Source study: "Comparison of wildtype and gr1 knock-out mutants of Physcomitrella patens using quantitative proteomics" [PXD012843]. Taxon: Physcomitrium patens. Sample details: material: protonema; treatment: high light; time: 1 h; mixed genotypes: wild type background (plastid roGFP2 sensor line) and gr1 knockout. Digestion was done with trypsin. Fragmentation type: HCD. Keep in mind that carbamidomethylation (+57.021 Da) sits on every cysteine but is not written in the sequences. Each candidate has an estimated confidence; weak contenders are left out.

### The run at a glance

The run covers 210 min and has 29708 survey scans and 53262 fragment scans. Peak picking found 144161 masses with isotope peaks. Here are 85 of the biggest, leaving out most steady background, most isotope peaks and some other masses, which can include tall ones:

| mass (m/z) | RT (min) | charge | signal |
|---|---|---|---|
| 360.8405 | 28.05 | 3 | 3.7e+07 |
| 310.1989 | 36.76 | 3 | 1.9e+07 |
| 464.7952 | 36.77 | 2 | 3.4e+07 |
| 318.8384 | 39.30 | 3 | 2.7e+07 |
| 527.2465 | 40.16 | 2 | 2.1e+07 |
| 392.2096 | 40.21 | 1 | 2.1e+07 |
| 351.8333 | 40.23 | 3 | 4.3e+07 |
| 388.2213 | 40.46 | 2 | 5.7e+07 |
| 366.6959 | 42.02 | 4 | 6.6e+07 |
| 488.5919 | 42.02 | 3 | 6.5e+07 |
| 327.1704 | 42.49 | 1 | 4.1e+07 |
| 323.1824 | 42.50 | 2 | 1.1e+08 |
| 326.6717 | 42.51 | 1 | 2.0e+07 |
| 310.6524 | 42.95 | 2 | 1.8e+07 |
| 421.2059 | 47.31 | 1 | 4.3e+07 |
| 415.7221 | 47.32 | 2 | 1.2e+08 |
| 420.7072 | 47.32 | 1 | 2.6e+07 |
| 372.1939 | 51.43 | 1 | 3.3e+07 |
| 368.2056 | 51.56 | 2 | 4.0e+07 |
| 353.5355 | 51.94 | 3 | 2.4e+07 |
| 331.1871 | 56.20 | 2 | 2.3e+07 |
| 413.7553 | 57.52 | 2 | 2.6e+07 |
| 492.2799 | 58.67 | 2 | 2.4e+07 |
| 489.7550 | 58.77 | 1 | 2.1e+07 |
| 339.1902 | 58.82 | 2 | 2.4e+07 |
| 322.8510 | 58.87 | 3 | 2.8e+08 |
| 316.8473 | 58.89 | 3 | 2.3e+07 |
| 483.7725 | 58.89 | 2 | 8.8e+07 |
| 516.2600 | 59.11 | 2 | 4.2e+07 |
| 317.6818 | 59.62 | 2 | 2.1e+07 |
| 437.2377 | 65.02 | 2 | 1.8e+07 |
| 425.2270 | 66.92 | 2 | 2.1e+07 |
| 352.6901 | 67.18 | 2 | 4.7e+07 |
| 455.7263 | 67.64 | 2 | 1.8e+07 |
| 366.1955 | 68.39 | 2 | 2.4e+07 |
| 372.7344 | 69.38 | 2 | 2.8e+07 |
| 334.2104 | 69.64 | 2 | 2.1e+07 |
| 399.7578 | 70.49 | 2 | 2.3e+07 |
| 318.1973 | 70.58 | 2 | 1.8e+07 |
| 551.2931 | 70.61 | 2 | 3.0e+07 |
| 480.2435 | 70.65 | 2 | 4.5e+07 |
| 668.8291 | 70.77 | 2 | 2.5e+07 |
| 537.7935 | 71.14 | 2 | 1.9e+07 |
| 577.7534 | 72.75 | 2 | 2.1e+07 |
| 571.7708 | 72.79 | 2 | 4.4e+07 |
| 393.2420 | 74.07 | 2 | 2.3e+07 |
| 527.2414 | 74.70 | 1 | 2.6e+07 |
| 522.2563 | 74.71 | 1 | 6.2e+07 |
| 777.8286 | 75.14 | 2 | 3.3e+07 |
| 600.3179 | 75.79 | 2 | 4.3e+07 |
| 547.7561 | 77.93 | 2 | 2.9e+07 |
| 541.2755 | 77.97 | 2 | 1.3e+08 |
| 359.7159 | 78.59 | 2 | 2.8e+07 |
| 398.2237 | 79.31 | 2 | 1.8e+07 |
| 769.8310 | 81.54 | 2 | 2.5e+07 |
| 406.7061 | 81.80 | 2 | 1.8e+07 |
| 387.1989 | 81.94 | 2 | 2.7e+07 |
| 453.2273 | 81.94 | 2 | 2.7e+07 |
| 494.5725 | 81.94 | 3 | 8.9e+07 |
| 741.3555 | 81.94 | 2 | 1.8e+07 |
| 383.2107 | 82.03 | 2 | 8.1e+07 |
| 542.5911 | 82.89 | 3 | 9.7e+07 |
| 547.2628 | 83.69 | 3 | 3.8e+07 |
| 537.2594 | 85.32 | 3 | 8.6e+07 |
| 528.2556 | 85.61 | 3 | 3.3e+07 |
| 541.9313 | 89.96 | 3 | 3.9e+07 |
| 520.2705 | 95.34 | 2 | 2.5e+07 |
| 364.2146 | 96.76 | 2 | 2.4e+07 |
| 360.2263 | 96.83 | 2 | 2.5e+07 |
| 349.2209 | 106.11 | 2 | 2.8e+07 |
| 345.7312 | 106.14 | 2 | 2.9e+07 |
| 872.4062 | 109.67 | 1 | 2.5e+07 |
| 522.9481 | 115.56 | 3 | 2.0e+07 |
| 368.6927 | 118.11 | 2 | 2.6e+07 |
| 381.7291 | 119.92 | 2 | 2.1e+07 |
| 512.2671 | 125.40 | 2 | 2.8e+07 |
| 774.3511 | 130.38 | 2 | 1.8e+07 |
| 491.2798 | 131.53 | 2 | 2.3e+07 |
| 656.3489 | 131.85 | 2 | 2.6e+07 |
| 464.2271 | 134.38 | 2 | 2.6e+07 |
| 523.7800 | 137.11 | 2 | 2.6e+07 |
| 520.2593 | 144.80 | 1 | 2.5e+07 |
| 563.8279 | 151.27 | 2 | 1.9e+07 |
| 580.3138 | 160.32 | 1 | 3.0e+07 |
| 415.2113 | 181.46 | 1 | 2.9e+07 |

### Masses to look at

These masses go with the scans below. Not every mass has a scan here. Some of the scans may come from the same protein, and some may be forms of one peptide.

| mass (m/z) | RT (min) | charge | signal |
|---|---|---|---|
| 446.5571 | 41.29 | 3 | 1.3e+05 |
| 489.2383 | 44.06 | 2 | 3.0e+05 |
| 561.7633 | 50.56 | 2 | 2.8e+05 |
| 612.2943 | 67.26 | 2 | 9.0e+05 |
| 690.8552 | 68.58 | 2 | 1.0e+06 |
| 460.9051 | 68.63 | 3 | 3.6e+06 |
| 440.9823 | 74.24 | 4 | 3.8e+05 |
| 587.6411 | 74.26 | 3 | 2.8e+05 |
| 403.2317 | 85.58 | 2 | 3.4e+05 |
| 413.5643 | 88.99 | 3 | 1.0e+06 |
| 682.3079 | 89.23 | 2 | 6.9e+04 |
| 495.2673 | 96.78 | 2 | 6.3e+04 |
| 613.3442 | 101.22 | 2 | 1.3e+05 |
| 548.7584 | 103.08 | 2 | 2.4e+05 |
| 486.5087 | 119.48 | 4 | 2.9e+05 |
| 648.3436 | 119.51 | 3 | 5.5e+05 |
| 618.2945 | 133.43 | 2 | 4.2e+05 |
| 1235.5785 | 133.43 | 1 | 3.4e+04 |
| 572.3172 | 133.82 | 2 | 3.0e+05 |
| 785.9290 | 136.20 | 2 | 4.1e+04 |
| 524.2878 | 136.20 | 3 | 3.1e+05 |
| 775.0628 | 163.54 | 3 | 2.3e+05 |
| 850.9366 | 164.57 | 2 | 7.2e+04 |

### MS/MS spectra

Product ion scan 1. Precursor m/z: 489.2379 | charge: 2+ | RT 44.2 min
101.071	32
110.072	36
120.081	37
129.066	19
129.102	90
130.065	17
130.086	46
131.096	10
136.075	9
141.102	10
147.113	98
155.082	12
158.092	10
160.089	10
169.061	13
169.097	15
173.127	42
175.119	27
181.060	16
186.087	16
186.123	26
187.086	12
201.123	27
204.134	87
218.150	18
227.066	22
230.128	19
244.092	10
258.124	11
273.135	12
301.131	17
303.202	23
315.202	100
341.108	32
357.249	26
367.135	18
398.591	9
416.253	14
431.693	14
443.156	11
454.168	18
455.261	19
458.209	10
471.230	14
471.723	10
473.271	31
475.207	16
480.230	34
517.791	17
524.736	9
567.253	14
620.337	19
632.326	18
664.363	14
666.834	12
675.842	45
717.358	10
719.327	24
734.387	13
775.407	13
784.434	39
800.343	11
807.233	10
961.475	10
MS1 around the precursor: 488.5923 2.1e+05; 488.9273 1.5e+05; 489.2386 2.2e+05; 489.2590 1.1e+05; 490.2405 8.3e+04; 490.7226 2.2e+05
Possible identities: {"QDNFGTPAK": 0.99}
Protein: peptidylprolyl isomerase (LOC112294469, A0A2K1J2P2)
Peak labels:
ion	m/z
y(1)	147.113
y(2)	218.150
y(3)	315.202
y(4)	416.253
y(5)	473.271
y(6)	620.337
y(7)	734.387
b(2)	244.092
y(1)-H2O	129.102
y(1)-NH3	130.086
y(2)-NH3	201.123
y(5)-H2O	455.261
y(7)-NH3	717.358
b(2)-NH3	227.066
b(3)-NH3	341.108
a(1)	101.071
precursor-H2O++	480.230
imm(F)	120.081

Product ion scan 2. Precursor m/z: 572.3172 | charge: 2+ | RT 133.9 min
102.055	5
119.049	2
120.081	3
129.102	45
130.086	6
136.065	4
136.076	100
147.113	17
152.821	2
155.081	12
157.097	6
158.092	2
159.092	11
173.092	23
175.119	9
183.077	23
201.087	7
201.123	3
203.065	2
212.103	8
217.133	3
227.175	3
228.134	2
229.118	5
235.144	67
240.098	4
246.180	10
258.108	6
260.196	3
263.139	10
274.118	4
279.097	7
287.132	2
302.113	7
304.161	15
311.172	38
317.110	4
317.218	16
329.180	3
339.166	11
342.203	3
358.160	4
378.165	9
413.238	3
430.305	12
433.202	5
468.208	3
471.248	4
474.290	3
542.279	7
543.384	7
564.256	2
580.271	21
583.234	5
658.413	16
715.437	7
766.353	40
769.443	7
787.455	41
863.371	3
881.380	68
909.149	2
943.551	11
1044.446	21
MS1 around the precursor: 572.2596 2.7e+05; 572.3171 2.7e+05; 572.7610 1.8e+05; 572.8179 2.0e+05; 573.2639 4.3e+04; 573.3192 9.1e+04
Possible identities: {"EAGVEDILAVK": 0.99}
Protein: 6-phosphogluconate dehydrogenase, decarboxylating (LOC112286472, A9SWZ7)
Peak labels:
ion	m/z
y(1)	147.113
y(2)	246.180
y(3)	317.218
y(4)	430.305
y(5)	543.384
y(6)	658.413
y(7)	787.455
y(9)	943.551
b(2)	201.087
b(3)	258.108
y(1)-H2O	129.102
y(1)-NH3	130.086
y(7)-H2O	769.443
b(2)-H2O	183.077
b(3)-H2O	240.098
b(4)-H2O	339.166
b(5)-H2O	468.208
b(6)-H2O	583.234
a(1)	102.055
a(2)	173.092
int(AGV)	228.134
int(DIL)	342.203
int(EDI)	358.160
int(DILA)	413.238
int(EDIL)	471.248
Probable second peptide in the scan: VYDWFEER/2 at m/z 572.26, with y(1) 175.119, b(2) 263.139, y(2) 304.161, b(3) 378.165, y(3) 433.202, y(4) 580.271, y(5) 766.353, y(6) 881.380, y(7) 1044.446

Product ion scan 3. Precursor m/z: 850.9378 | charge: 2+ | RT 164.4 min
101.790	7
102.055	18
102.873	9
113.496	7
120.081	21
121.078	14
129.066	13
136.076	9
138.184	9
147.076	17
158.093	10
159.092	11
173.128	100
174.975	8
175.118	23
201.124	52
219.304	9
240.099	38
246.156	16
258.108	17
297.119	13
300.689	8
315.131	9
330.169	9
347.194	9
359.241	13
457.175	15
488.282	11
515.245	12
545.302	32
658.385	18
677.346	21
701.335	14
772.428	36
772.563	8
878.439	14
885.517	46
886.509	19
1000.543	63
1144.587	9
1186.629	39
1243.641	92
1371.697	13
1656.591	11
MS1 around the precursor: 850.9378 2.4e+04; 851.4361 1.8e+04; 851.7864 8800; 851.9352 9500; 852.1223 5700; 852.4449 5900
Possible identities: {"SIEQGWDLNLGELAR": 0.99}
Protein: 6-phosphogluconate dehydrogenase, decarboxylating (LOC112286472, A9SWZ7)
Peak labels:
ion	m/z
y(1)	175.118
y(2)	246.156
y(3)	359.241
y(4)	488.282
y(5)	545.302
y(6)	658.385
y(7)	772.428
y(8)	885.517
y(9)	1000.543
y(10)	1186.629
y(11)	1243.641
y(12)	1371.697
b(2)	201.124
b(3)	330.169
b(5)	515.245
b(6)	701.335
y(1)-NH3	158.093
y(12)-H2O++	677.346
a(2)	173.128
int(EQ-H2O)	240.099
int(EQ)	258.108
int(EQG-H2O)	297.119
int(EQG)	315.131
imm(E)	102.055
imm(W)	159.092

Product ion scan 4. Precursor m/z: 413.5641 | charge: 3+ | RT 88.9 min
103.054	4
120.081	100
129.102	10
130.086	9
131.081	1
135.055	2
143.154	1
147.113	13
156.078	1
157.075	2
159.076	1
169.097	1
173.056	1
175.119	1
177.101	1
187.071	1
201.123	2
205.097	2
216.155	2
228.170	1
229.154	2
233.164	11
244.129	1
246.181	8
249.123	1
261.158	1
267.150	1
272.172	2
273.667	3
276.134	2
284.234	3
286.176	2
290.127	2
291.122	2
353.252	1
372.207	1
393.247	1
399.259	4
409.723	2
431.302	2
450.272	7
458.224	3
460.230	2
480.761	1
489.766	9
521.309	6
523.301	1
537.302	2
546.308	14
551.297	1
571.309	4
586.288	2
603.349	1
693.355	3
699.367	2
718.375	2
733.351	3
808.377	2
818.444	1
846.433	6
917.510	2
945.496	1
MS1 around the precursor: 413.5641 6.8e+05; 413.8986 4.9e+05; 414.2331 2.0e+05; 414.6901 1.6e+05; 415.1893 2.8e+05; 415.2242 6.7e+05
Possible identities: {"LFGVVSDLFNK": 0.98}
Protein: RING-type E3 ubiquitin transferase (LOC112286707, A0A2K1K1N8)
Peak labels:
ion	m/z
y(1)	147.113
y(2)++	131.081
y(4)	521.309
y(9)++	489.766
b(2)	261.158
b(6)	603.349
b(7)	718.375
y(1)-H2O	129.102
y(1)-NH3	130.086
y(2)-NH3	244.129
y(9)-H2O++	480.761
a(2)	233.164
int(FG-CO)	177.101
int(FG)	205.097
int(VVS)	286.176
imm(F)	120.081

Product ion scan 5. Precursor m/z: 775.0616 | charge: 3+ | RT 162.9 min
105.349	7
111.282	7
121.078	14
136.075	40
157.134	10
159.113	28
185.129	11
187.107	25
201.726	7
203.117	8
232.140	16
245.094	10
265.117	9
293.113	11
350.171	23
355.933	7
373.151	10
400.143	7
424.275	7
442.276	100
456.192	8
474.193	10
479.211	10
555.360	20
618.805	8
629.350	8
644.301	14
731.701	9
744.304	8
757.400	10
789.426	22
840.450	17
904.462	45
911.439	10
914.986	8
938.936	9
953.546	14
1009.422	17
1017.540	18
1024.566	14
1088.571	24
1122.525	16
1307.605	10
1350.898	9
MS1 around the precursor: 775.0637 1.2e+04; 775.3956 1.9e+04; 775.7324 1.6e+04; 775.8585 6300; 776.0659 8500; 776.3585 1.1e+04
Possible identities: {"SVYEPM[Oxidation]QTGLIAIDSM[Oxidation]IPIGR": 0.99}
Protein: ATP synthase subunit alpha, chloroplastic (atpA, Q6YXK3)
Peak labels:
ion	m/z
y(2)	232.140
y(4)	442.276
y(5)	555.360
y(7)	789.426
y(8)	904.462
y(9)	1017.540
y(10)	1088.571
b(2)	187.107
b(3)	350.171
b(4)	479.211
b(9)	1009.422
y(8)-CH4SO	840.450
a(2)	159.113
int(IA-CO)	157.134
int(IA)	185.129
int(PM[Oxidation])	245.094
int(YE-CO)	265.117
int(YE)	293.113
int(PM[Oxidation]Q)	373.151
int(PM[Oxidation]QTGL)	644.301
imm(Y)	136.075

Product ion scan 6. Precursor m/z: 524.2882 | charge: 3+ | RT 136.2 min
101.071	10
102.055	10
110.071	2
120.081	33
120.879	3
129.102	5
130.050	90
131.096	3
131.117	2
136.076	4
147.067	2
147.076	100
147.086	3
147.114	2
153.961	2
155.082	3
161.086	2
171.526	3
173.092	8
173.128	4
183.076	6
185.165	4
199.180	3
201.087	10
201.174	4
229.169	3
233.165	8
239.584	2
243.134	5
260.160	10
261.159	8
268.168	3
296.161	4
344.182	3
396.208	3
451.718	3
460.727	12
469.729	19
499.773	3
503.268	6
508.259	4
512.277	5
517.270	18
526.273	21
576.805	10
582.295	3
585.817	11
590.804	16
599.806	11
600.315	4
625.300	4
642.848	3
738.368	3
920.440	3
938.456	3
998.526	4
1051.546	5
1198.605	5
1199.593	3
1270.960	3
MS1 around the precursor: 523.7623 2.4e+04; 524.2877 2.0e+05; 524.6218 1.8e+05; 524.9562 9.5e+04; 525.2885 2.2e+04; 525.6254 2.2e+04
Possible identities: {"EAIKEHTELFLLQ": 0.99}
Protein: ATP synthase subunit alpha, chloroplastic (atpA, Q6YXK3)
Peak labels:
ion	m/z
y(1)	147.076
y(2)	260.160
b(2)	201.087
b(8)	938.456
b(8)++	469.729
b(9)	1051.546
b(9)++	526.273
b(10)	1198.605
b(10)++	599.806
y(1)-NH3	130.050
y(2)-NH3	243.134
b(2)-H2O	183.076
b(3)-H2O	296.161
b(7)-H2O++	396.208
b(8)-H2O	920.440
b(8)-H2O++	460.727
b(9)-H2O++	517.270
b(10)-H2O++	590.804
a(1)	102.055
a(2)	173.092
int(LF-CO)	233.165
int(LF)	261.159
int(TEL)	344.182
imm(Q)	101.071
imm(H)	110.071
imm(F)	120.081

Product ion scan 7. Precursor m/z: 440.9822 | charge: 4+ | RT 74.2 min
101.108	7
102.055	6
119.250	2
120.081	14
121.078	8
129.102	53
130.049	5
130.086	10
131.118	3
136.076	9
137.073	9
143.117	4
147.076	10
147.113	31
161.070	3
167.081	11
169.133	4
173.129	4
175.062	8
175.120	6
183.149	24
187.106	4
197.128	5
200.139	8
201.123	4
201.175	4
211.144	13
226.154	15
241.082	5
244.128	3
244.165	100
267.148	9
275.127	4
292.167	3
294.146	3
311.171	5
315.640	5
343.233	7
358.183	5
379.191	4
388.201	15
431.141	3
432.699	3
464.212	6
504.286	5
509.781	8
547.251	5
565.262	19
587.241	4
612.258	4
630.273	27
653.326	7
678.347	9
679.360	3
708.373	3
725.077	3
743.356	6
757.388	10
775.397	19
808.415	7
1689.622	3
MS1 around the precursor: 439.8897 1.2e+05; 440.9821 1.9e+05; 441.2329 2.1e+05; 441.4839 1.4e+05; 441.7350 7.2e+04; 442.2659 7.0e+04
Possible identities: {"AKEEGDLPLTGYKDPK": 0.90}
Protein: 6-phosphogluconate dehydrogenase, decarboxylating (LOC112286472, A9SWZ7)
Peak labels:
ion	m/z
y(1)	147.113
y(2)	244.165
y(7)	808.415
y(9)++	509.781
b(2)	200.139
b(6)	630.273
b(6)++	315.640
b(7)	743.356
y(1)-H2O	129.102
y(1)-NH3	130.086
y(2)-H2O	226.154
b(3)-H2O	311.171
b(6)-H2O	612.258
int(EEGD)	431.141
int(GYKD)	464.212
imm(K)	101.108
imm(E)	102.055
imm(Y)	136.076

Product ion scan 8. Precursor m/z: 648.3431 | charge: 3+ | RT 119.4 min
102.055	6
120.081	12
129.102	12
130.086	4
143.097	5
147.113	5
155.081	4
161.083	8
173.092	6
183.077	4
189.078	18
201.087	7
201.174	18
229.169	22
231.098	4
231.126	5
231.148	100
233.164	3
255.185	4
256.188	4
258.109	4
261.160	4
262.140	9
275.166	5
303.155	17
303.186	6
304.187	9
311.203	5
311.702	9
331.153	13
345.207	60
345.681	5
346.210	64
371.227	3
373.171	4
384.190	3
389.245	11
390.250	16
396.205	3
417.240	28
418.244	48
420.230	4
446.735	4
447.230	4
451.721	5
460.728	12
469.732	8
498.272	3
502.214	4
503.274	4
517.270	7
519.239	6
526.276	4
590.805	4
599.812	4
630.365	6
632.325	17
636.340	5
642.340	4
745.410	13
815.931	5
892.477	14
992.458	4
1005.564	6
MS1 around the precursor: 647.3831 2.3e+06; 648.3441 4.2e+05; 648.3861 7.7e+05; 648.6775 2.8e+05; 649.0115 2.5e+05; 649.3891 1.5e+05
Against scan 6, the neutral mass is about 372.16 Da heavier. Shared peaks include scan 6's b(2), b(8)++, b(9)++ and b(10)++. Moved by the same mass: that scan's y(1) to 519.239 (y(4) here), y(2) to 632.325 (y(5) here).
Possible identities: {"EAIKEHTELFLLQEDK": 0.99}
Protein: ATP synthase subunit alpha, chloroplastic (atpA, Q6YXK3)
Peak labels:
ion	m/z
y(1)	147.113
y(2)	262.140
y(4)	519.239
y(5)	632.325
y(6)	745.410
y(7)	892.477
y(8)	1005.564
b(2)	201.087
b(8)++	469.732
b(9)++	526.276
b(10)++	599.812
y(1)-H2O	129.102
y(1)-NH3	130.086
y(3)-H2O	373.171
y(4)-NH3	502.214
b(2)-H2O	183.077
b(6)-H2O++	345.681
b(7)-H2O++	396.205
b(8)-H2O++	460.728
b(9)-H2O++	517.270
b(10)-H2O++	590.805
a(1)	102.055
a(2)	173.092
precursor-H2O+++	642.340
int(IKE)	371.227
imm(F)	120.081

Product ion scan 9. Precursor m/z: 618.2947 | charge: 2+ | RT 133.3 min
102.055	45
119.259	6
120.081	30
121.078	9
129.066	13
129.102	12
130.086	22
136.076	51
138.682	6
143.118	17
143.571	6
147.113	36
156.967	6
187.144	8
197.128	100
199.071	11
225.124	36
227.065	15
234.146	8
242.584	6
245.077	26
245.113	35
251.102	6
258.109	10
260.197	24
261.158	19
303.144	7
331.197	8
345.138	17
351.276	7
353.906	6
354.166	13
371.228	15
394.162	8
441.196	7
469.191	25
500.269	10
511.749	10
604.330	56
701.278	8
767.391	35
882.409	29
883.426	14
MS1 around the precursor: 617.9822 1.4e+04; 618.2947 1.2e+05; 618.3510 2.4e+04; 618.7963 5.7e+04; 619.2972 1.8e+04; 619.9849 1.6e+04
Possible identities: {"[Gln->pyro-Glu]-QIEDYSQEIK": 0.99}
Protein: ATP synthase subunit alpha, chloroplastic (atpA, Q6YXK3)
Peak labels:
ion	m/z
y(1)	147.113
y(2)	260.197
y(5)	604.330
y(6)	767.391
y(7)	882.409
b(2)	225.124
b(3)	354.166
b(4)	469.191
y(1)-H2O	129.102
y(1)-NH3	130.086
y(3)-H2O	371.228
y(4)-NH3	500.269
b(6)-H2O	701.278
a(2)	197.128
a(4)	441.196
int(ED-H2O)	227.065
int(ED)	245.077
int(YS)	251.102
int(QE)	258.109
int(SQE)	345.138
imm(E)	102.055
imm(Y)	136.076

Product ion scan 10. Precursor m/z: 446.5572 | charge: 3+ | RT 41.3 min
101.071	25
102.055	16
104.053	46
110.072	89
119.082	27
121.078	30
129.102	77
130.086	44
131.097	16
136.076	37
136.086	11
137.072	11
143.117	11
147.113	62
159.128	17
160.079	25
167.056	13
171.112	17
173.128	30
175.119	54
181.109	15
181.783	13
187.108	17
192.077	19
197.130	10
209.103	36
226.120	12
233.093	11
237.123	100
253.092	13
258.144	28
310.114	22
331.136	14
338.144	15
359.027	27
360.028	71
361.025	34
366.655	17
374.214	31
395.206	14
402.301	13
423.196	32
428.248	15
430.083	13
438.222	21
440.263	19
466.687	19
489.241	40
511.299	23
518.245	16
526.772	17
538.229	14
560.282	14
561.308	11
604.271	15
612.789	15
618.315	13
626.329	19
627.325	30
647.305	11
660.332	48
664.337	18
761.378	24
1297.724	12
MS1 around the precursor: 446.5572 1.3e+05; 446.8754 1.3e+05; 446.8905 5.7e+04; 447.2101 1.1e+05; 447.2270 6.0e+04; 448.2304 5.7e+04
Possible identities: {"IGDHLQNADAQR": 0.99}
Protein: Exocyst complex component Sec10 (LOC112284892, A0A2K1KAL7)
Peak labels:
ion	m/z
y(1)	175.119
y(3)	374.214
y(4)	489.241
y(5)	560.282
y(11)++	612.789
b(2)	171.112
b(4)	423.196
b(6)	664.337
b(10)++	518.245
y(11)-NH3++	604.271
a(2)	143.117
a(3)	258.144
a(4)	395.206
int(GDH)	310.114
imm(Q)	101.071
imm(H)	110.072

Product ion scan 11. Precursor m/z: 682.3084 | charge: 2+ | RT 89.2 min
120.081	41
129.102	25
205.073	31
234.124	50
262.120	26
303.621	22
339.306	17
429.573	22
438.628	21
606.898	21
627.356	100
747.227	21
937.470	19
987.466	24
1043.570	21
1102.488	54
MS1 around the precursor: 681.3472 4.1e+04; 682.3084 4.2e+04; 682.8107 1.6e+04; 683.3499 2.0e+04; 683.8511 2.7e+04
Possible identities: {"NFDCAEPGALNR": 0.90}
Protein: Peptidase S8/S53 domain-containing protein (LOC112278687, A0A2K1L075)
Peak labels:
ion	m/z
y(6)	627.356
y(9)	987.466
y(10)	1102.488
b(2)	262.120
a(2)	234.124
imm(F)	120.081

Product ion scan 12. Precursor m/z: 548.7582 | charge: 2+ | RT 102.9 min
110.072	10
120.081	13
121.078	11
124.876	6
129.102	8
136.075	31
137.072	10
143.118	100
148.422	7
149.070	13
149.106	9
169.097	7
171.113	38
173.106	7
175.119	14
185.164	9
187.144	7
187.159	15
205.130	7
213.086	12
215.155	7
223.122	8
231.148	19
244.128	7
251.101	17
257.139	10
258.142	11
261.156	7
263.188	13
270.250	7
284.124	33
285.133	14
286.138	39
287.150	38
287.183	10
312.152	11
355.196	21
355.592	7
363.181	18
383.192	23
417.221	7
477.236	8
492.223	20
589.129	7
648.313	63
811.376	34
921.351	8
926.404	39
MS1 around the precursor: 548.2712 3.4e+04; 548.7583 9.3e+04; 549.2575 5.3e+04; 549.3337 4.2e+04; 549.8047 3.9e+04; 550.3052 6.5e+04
Possible identities: {"GLDYGVEGMR": 0.99}
Protein: peptidylprolyl isomerase (LOC112294469, A0A2K1J2P2)
Peak labels:
ion	m/z
y(1)	175.119
y(3)	363.181
y(4)	492.223
y(6)	648.313
y(7)	811.376
y(8)	926.404
b(2)	171.113
b(3)	286.138
a(2)	143.118
a(3)	258.142
imm(Y)	136.075

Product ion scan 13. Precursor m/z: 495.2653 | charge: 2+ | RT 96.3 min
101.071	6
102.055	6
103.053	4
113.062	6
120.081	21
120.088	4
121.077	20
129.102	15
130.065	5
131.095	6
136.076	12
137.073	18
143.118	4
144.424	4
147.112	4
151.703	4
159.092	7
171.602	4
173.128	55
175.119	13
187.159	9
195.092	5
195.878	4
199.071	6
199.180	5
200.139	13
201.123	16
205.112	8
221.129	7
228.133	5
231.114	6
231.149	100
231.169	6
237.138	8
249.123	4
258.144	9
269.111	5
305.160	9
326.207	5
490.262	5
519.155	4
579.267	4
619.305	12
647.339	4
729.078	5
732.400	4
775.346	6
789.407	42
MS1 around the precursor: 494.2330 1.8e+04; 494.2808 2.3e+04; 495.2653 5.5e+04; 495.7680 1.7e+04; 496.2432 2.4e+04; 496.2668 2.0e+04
Possible identities: {"TVGIEDLSR": 0.80, "none of these": 0.20}
Protein: RING-type E3 ubiquitin transferase (LOC112286707, A0A2K1K1N8), if the peptide is right
Peak labels:
ion	m/z
y(1)	175.119
y(4)	490.262
y(5)	619.305
y(7)	789.407
b(2)	201.123
b(3)	258.144
a(2)	173.128
imm(E)	102.055

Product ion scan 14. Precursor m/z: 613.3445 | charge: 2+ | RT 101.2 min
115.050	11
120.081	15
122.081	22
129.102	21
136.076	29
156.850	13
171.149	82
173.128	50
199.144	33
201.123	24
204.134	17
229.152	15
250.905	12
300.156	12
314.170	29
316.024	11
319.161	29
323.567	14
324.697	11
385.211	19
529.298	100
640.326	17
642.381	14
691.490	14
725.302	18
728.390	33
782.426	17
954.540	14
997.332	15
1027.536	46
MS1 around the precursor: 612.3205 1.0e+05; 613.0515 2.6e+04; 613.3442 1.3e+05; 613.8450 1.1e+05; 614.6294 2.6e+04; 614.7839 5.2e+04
Possible identities: {"VVN[Deamidated]ALAQPIDGK": 0.99}
Protein: ATP synthase subunit alpha, chloroplastic (atpA, Q6YXK3)
Peak labels:
ion	m/z
y(2)	204.134
y(3)	319.161
y(5)	529.298
y(7)	728.390
y(10)	1027.536
b(2)	199.144
b(3)	314.170
b(4)	385.211
y(1)-H2O	129.102
y(6)-NH3	640.326
a(2)	171.149
int(N[Deamidated]AL)	300.156

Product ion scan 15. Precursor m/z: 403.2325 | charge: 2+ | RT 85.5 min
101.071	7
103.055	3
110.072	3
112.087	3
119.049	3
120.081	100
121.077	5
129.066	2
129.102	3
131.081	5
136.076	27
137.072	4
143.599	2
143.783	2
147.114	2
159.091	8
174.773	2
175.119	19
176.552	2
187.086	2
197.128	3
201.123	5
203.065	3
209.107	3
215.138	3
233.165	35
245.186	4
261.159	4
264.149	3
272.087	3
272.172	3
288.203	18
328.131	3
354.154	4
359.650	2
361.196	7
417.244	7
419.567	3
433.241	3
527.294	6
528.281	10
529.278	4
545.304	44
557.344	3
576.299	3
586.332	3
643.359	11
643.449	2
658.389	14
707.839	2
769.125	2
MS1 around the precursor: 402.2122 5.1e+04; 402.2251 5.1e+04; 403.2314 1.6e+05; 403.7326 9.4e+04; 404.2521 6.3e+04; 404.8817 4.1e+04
Possible identities: {"FLNGLNK": 0.85, "none of these": 0.15}
Protein: AAA+ ATPase domain-containing protein (PHYPA_010124, A0A2K1KAY5)
Peak labels:
ion	m/z
y(1)	147.114
y(6)	658.389
b(2)	261.159
b(5)	545.304
y(1)-H2O	129.102
b(5)-H2O	527.294
b(5)-NH3	528.281
a(2)	233.165
imm(F)	120.081

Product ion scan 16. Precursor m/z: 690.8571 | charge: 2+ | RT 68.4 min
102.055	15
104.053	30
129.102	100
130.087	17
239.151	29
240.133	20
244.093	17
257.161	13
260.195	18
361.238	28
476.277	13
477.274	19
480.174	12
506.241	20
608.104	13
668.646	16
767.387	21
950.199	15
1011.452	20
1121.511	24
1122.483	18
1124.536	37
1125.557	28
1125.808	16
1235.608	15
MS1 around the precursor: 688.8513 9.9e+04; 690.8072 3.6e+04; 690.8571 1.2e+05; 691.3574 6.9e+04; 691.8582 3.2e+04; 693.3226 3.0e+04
Possible identities: {"KQIEDYSQEIK": 0.90}
Protein: ATP synthase subunit alpha, chloroplastic (atpA, Q6YXK3)
Peak labels:
ion	m/z
y(2)	260.195
y(6)	767.387
y(8)	1011.452
y(8)++	506.241
y(9)	1124.536
b(2)	257.161
b(9)	1121.511
y(1)-H2O	129.102
y(1)-NH3	130.087
b(2)-H2O	239.151
b(2)-NH3	240.133
imm(E)	102.055

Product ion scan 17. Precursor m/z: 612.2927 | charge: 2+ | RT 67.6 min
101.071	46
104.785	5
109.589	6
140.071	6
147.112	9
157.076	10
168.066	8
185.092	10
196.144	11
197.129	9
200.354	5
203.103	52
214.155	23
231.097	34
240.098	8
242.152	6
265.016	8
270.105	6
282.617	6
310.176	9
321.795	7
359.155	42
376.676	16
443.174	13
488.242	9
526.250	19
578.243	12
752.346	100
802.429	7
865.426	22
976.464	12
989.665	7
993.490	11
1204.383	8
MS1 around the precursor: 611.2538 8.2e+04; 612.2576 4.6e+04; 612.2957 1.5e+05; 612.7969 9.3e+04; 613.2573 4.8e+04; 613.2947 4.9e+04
Possible identities: {"TEQIPESEYK": 0.99}
Protein: peptidylprolyl isomerase (LOC112294469, A0A2K1J2P2)
Peak labels:
ion	m/z
y(1)	147.112
y(2)	310.176
y(4)	526.250
y(6)	752.346
y(6)++	376.676
y(7)	865.426
y(8)	993.490
b(2)	231.097
b(3)	359.155
y(8)-NH3	976.464
y(8)-H2O++	488.242
a(2)	203.103
int(QI-CO)	214.155
int(QI)	242.152
int(PESE)	443.174
imm(Q)	101.071

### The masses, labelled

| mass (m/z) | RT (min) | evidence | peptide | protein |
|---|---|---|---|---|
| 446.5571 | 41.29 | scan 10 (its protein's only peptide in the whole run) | IGDHLQNADAQR | Exocyst complex component Sec10 (A0A2K1KAL7) (rests on one peptide) |
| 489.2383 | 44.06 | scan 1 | QDNFGTPAK | peptidylprolyl isomerase (A0A2K1J2P2) |
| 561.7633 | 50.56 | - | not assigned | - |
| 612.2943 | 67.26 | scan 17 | TEQIPESEYK | peptidylprolyl isomerase (A0A2K1J2P2) |
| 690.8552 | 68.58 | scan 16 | KQIEDYSQEIK | atpA |
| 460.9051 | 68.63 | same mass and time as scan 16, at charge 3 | KQIEDYSQEIK | atpA |
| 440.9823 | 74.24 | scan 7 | AKEEGDLPLTGYKDPK | 6-phosphogluconate dehydrogenase, decarboxylating (A9SWZ7) |
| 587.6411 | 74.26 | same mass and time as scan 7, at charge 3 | AKEEGDLPLTGYKDPK | 6-phosphogluconate dehydrogenase, decarboxylating (A9SWZ7) |
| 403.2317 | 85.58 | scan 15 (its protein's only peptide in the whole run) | FLNGLNK | AAA+ ATPase domain-containing protein (A0A2K1KAY5) (rests on one peptide) |
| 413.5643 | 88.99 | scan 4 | LFGVVSDLFNK | RING-type E3 ubiquitin transferase (A0A2K1K1N8) |
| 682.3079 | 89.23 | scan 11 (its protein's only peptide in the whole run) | NFDCAEPGALNR | Peptidase S8/S53 domain-containing protein (A0A2K1L075) (rests on one peptide) |
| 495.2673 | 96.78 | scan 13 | TVGIEDLSR (uncertain) | RING-type E3 ubiquitin transferase (A0A2K1K1N8), if the peptide is right |
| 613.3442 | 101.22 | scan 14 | VVN[Deamidated]ALAQPIDGK | atpA |
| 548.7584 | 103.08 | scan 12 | GLDYGVEGMR | peptidylprolyl isomerase (A0A2K1J2P2) |
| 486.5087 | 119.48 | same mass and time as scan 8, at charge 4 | EAIKEHTELFLLQEDK | atpA |
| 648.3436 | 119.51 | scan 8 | EAIKEHTELFLLQEDK | atpA |
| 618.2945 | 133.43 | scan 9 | [Gln->pyro-Glu]-QIEDYSQEIK | atpA |
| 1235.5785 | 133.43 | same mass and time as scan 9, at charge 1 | [Gln->pyro-Glu]-QIEDYSQEIK | atpA |
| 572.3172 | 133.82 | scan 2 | EAGVEDILAVK | 6-phosphogluconate dehydrogenase, decarboxylating (A9SWZ7) |
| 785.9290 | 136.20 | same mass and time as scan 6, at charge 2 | EAIKEHTELFLLQ | atpA |
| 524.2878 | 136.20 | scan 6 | EAIKEHTELFLLQ | atpA |
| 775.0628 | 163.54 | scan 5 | SVYEPM[Oxidation]QTGLIAIDSM[Oxidation]IPIGR | atpA |
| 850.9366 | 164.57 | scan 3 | SIEQGWDLNLGELAR | 6-phosphogluconate dehydrogenase, decarboxylating (A9SWZ7) |

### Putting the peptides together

- Scans 1, 12 and 17: 3 peptides of peptidylprolyl isomerase (LOC112294469, A0A2K1J2P2). These scans cover residues 93-102, 170-179 and 219-227 of its 231 residues.
- Scans 2, 3 and 7: 3 peptides of 6-phosphogluconate dehydrogenase, decarboxylating (LOC112286472, A9SWZ7). These scans cover residues 54-69, 316-326 and 360-374 of its 500 residues.
- Scans 5, 6, 8, 9, 14 and 16: 6 peptides of ATP synthase subunit alpha, chloroplastic (atpA, Q6YXK3). These scans cover residues 15-25, 108-119, 142-162 and 492-507 of its 507 residues.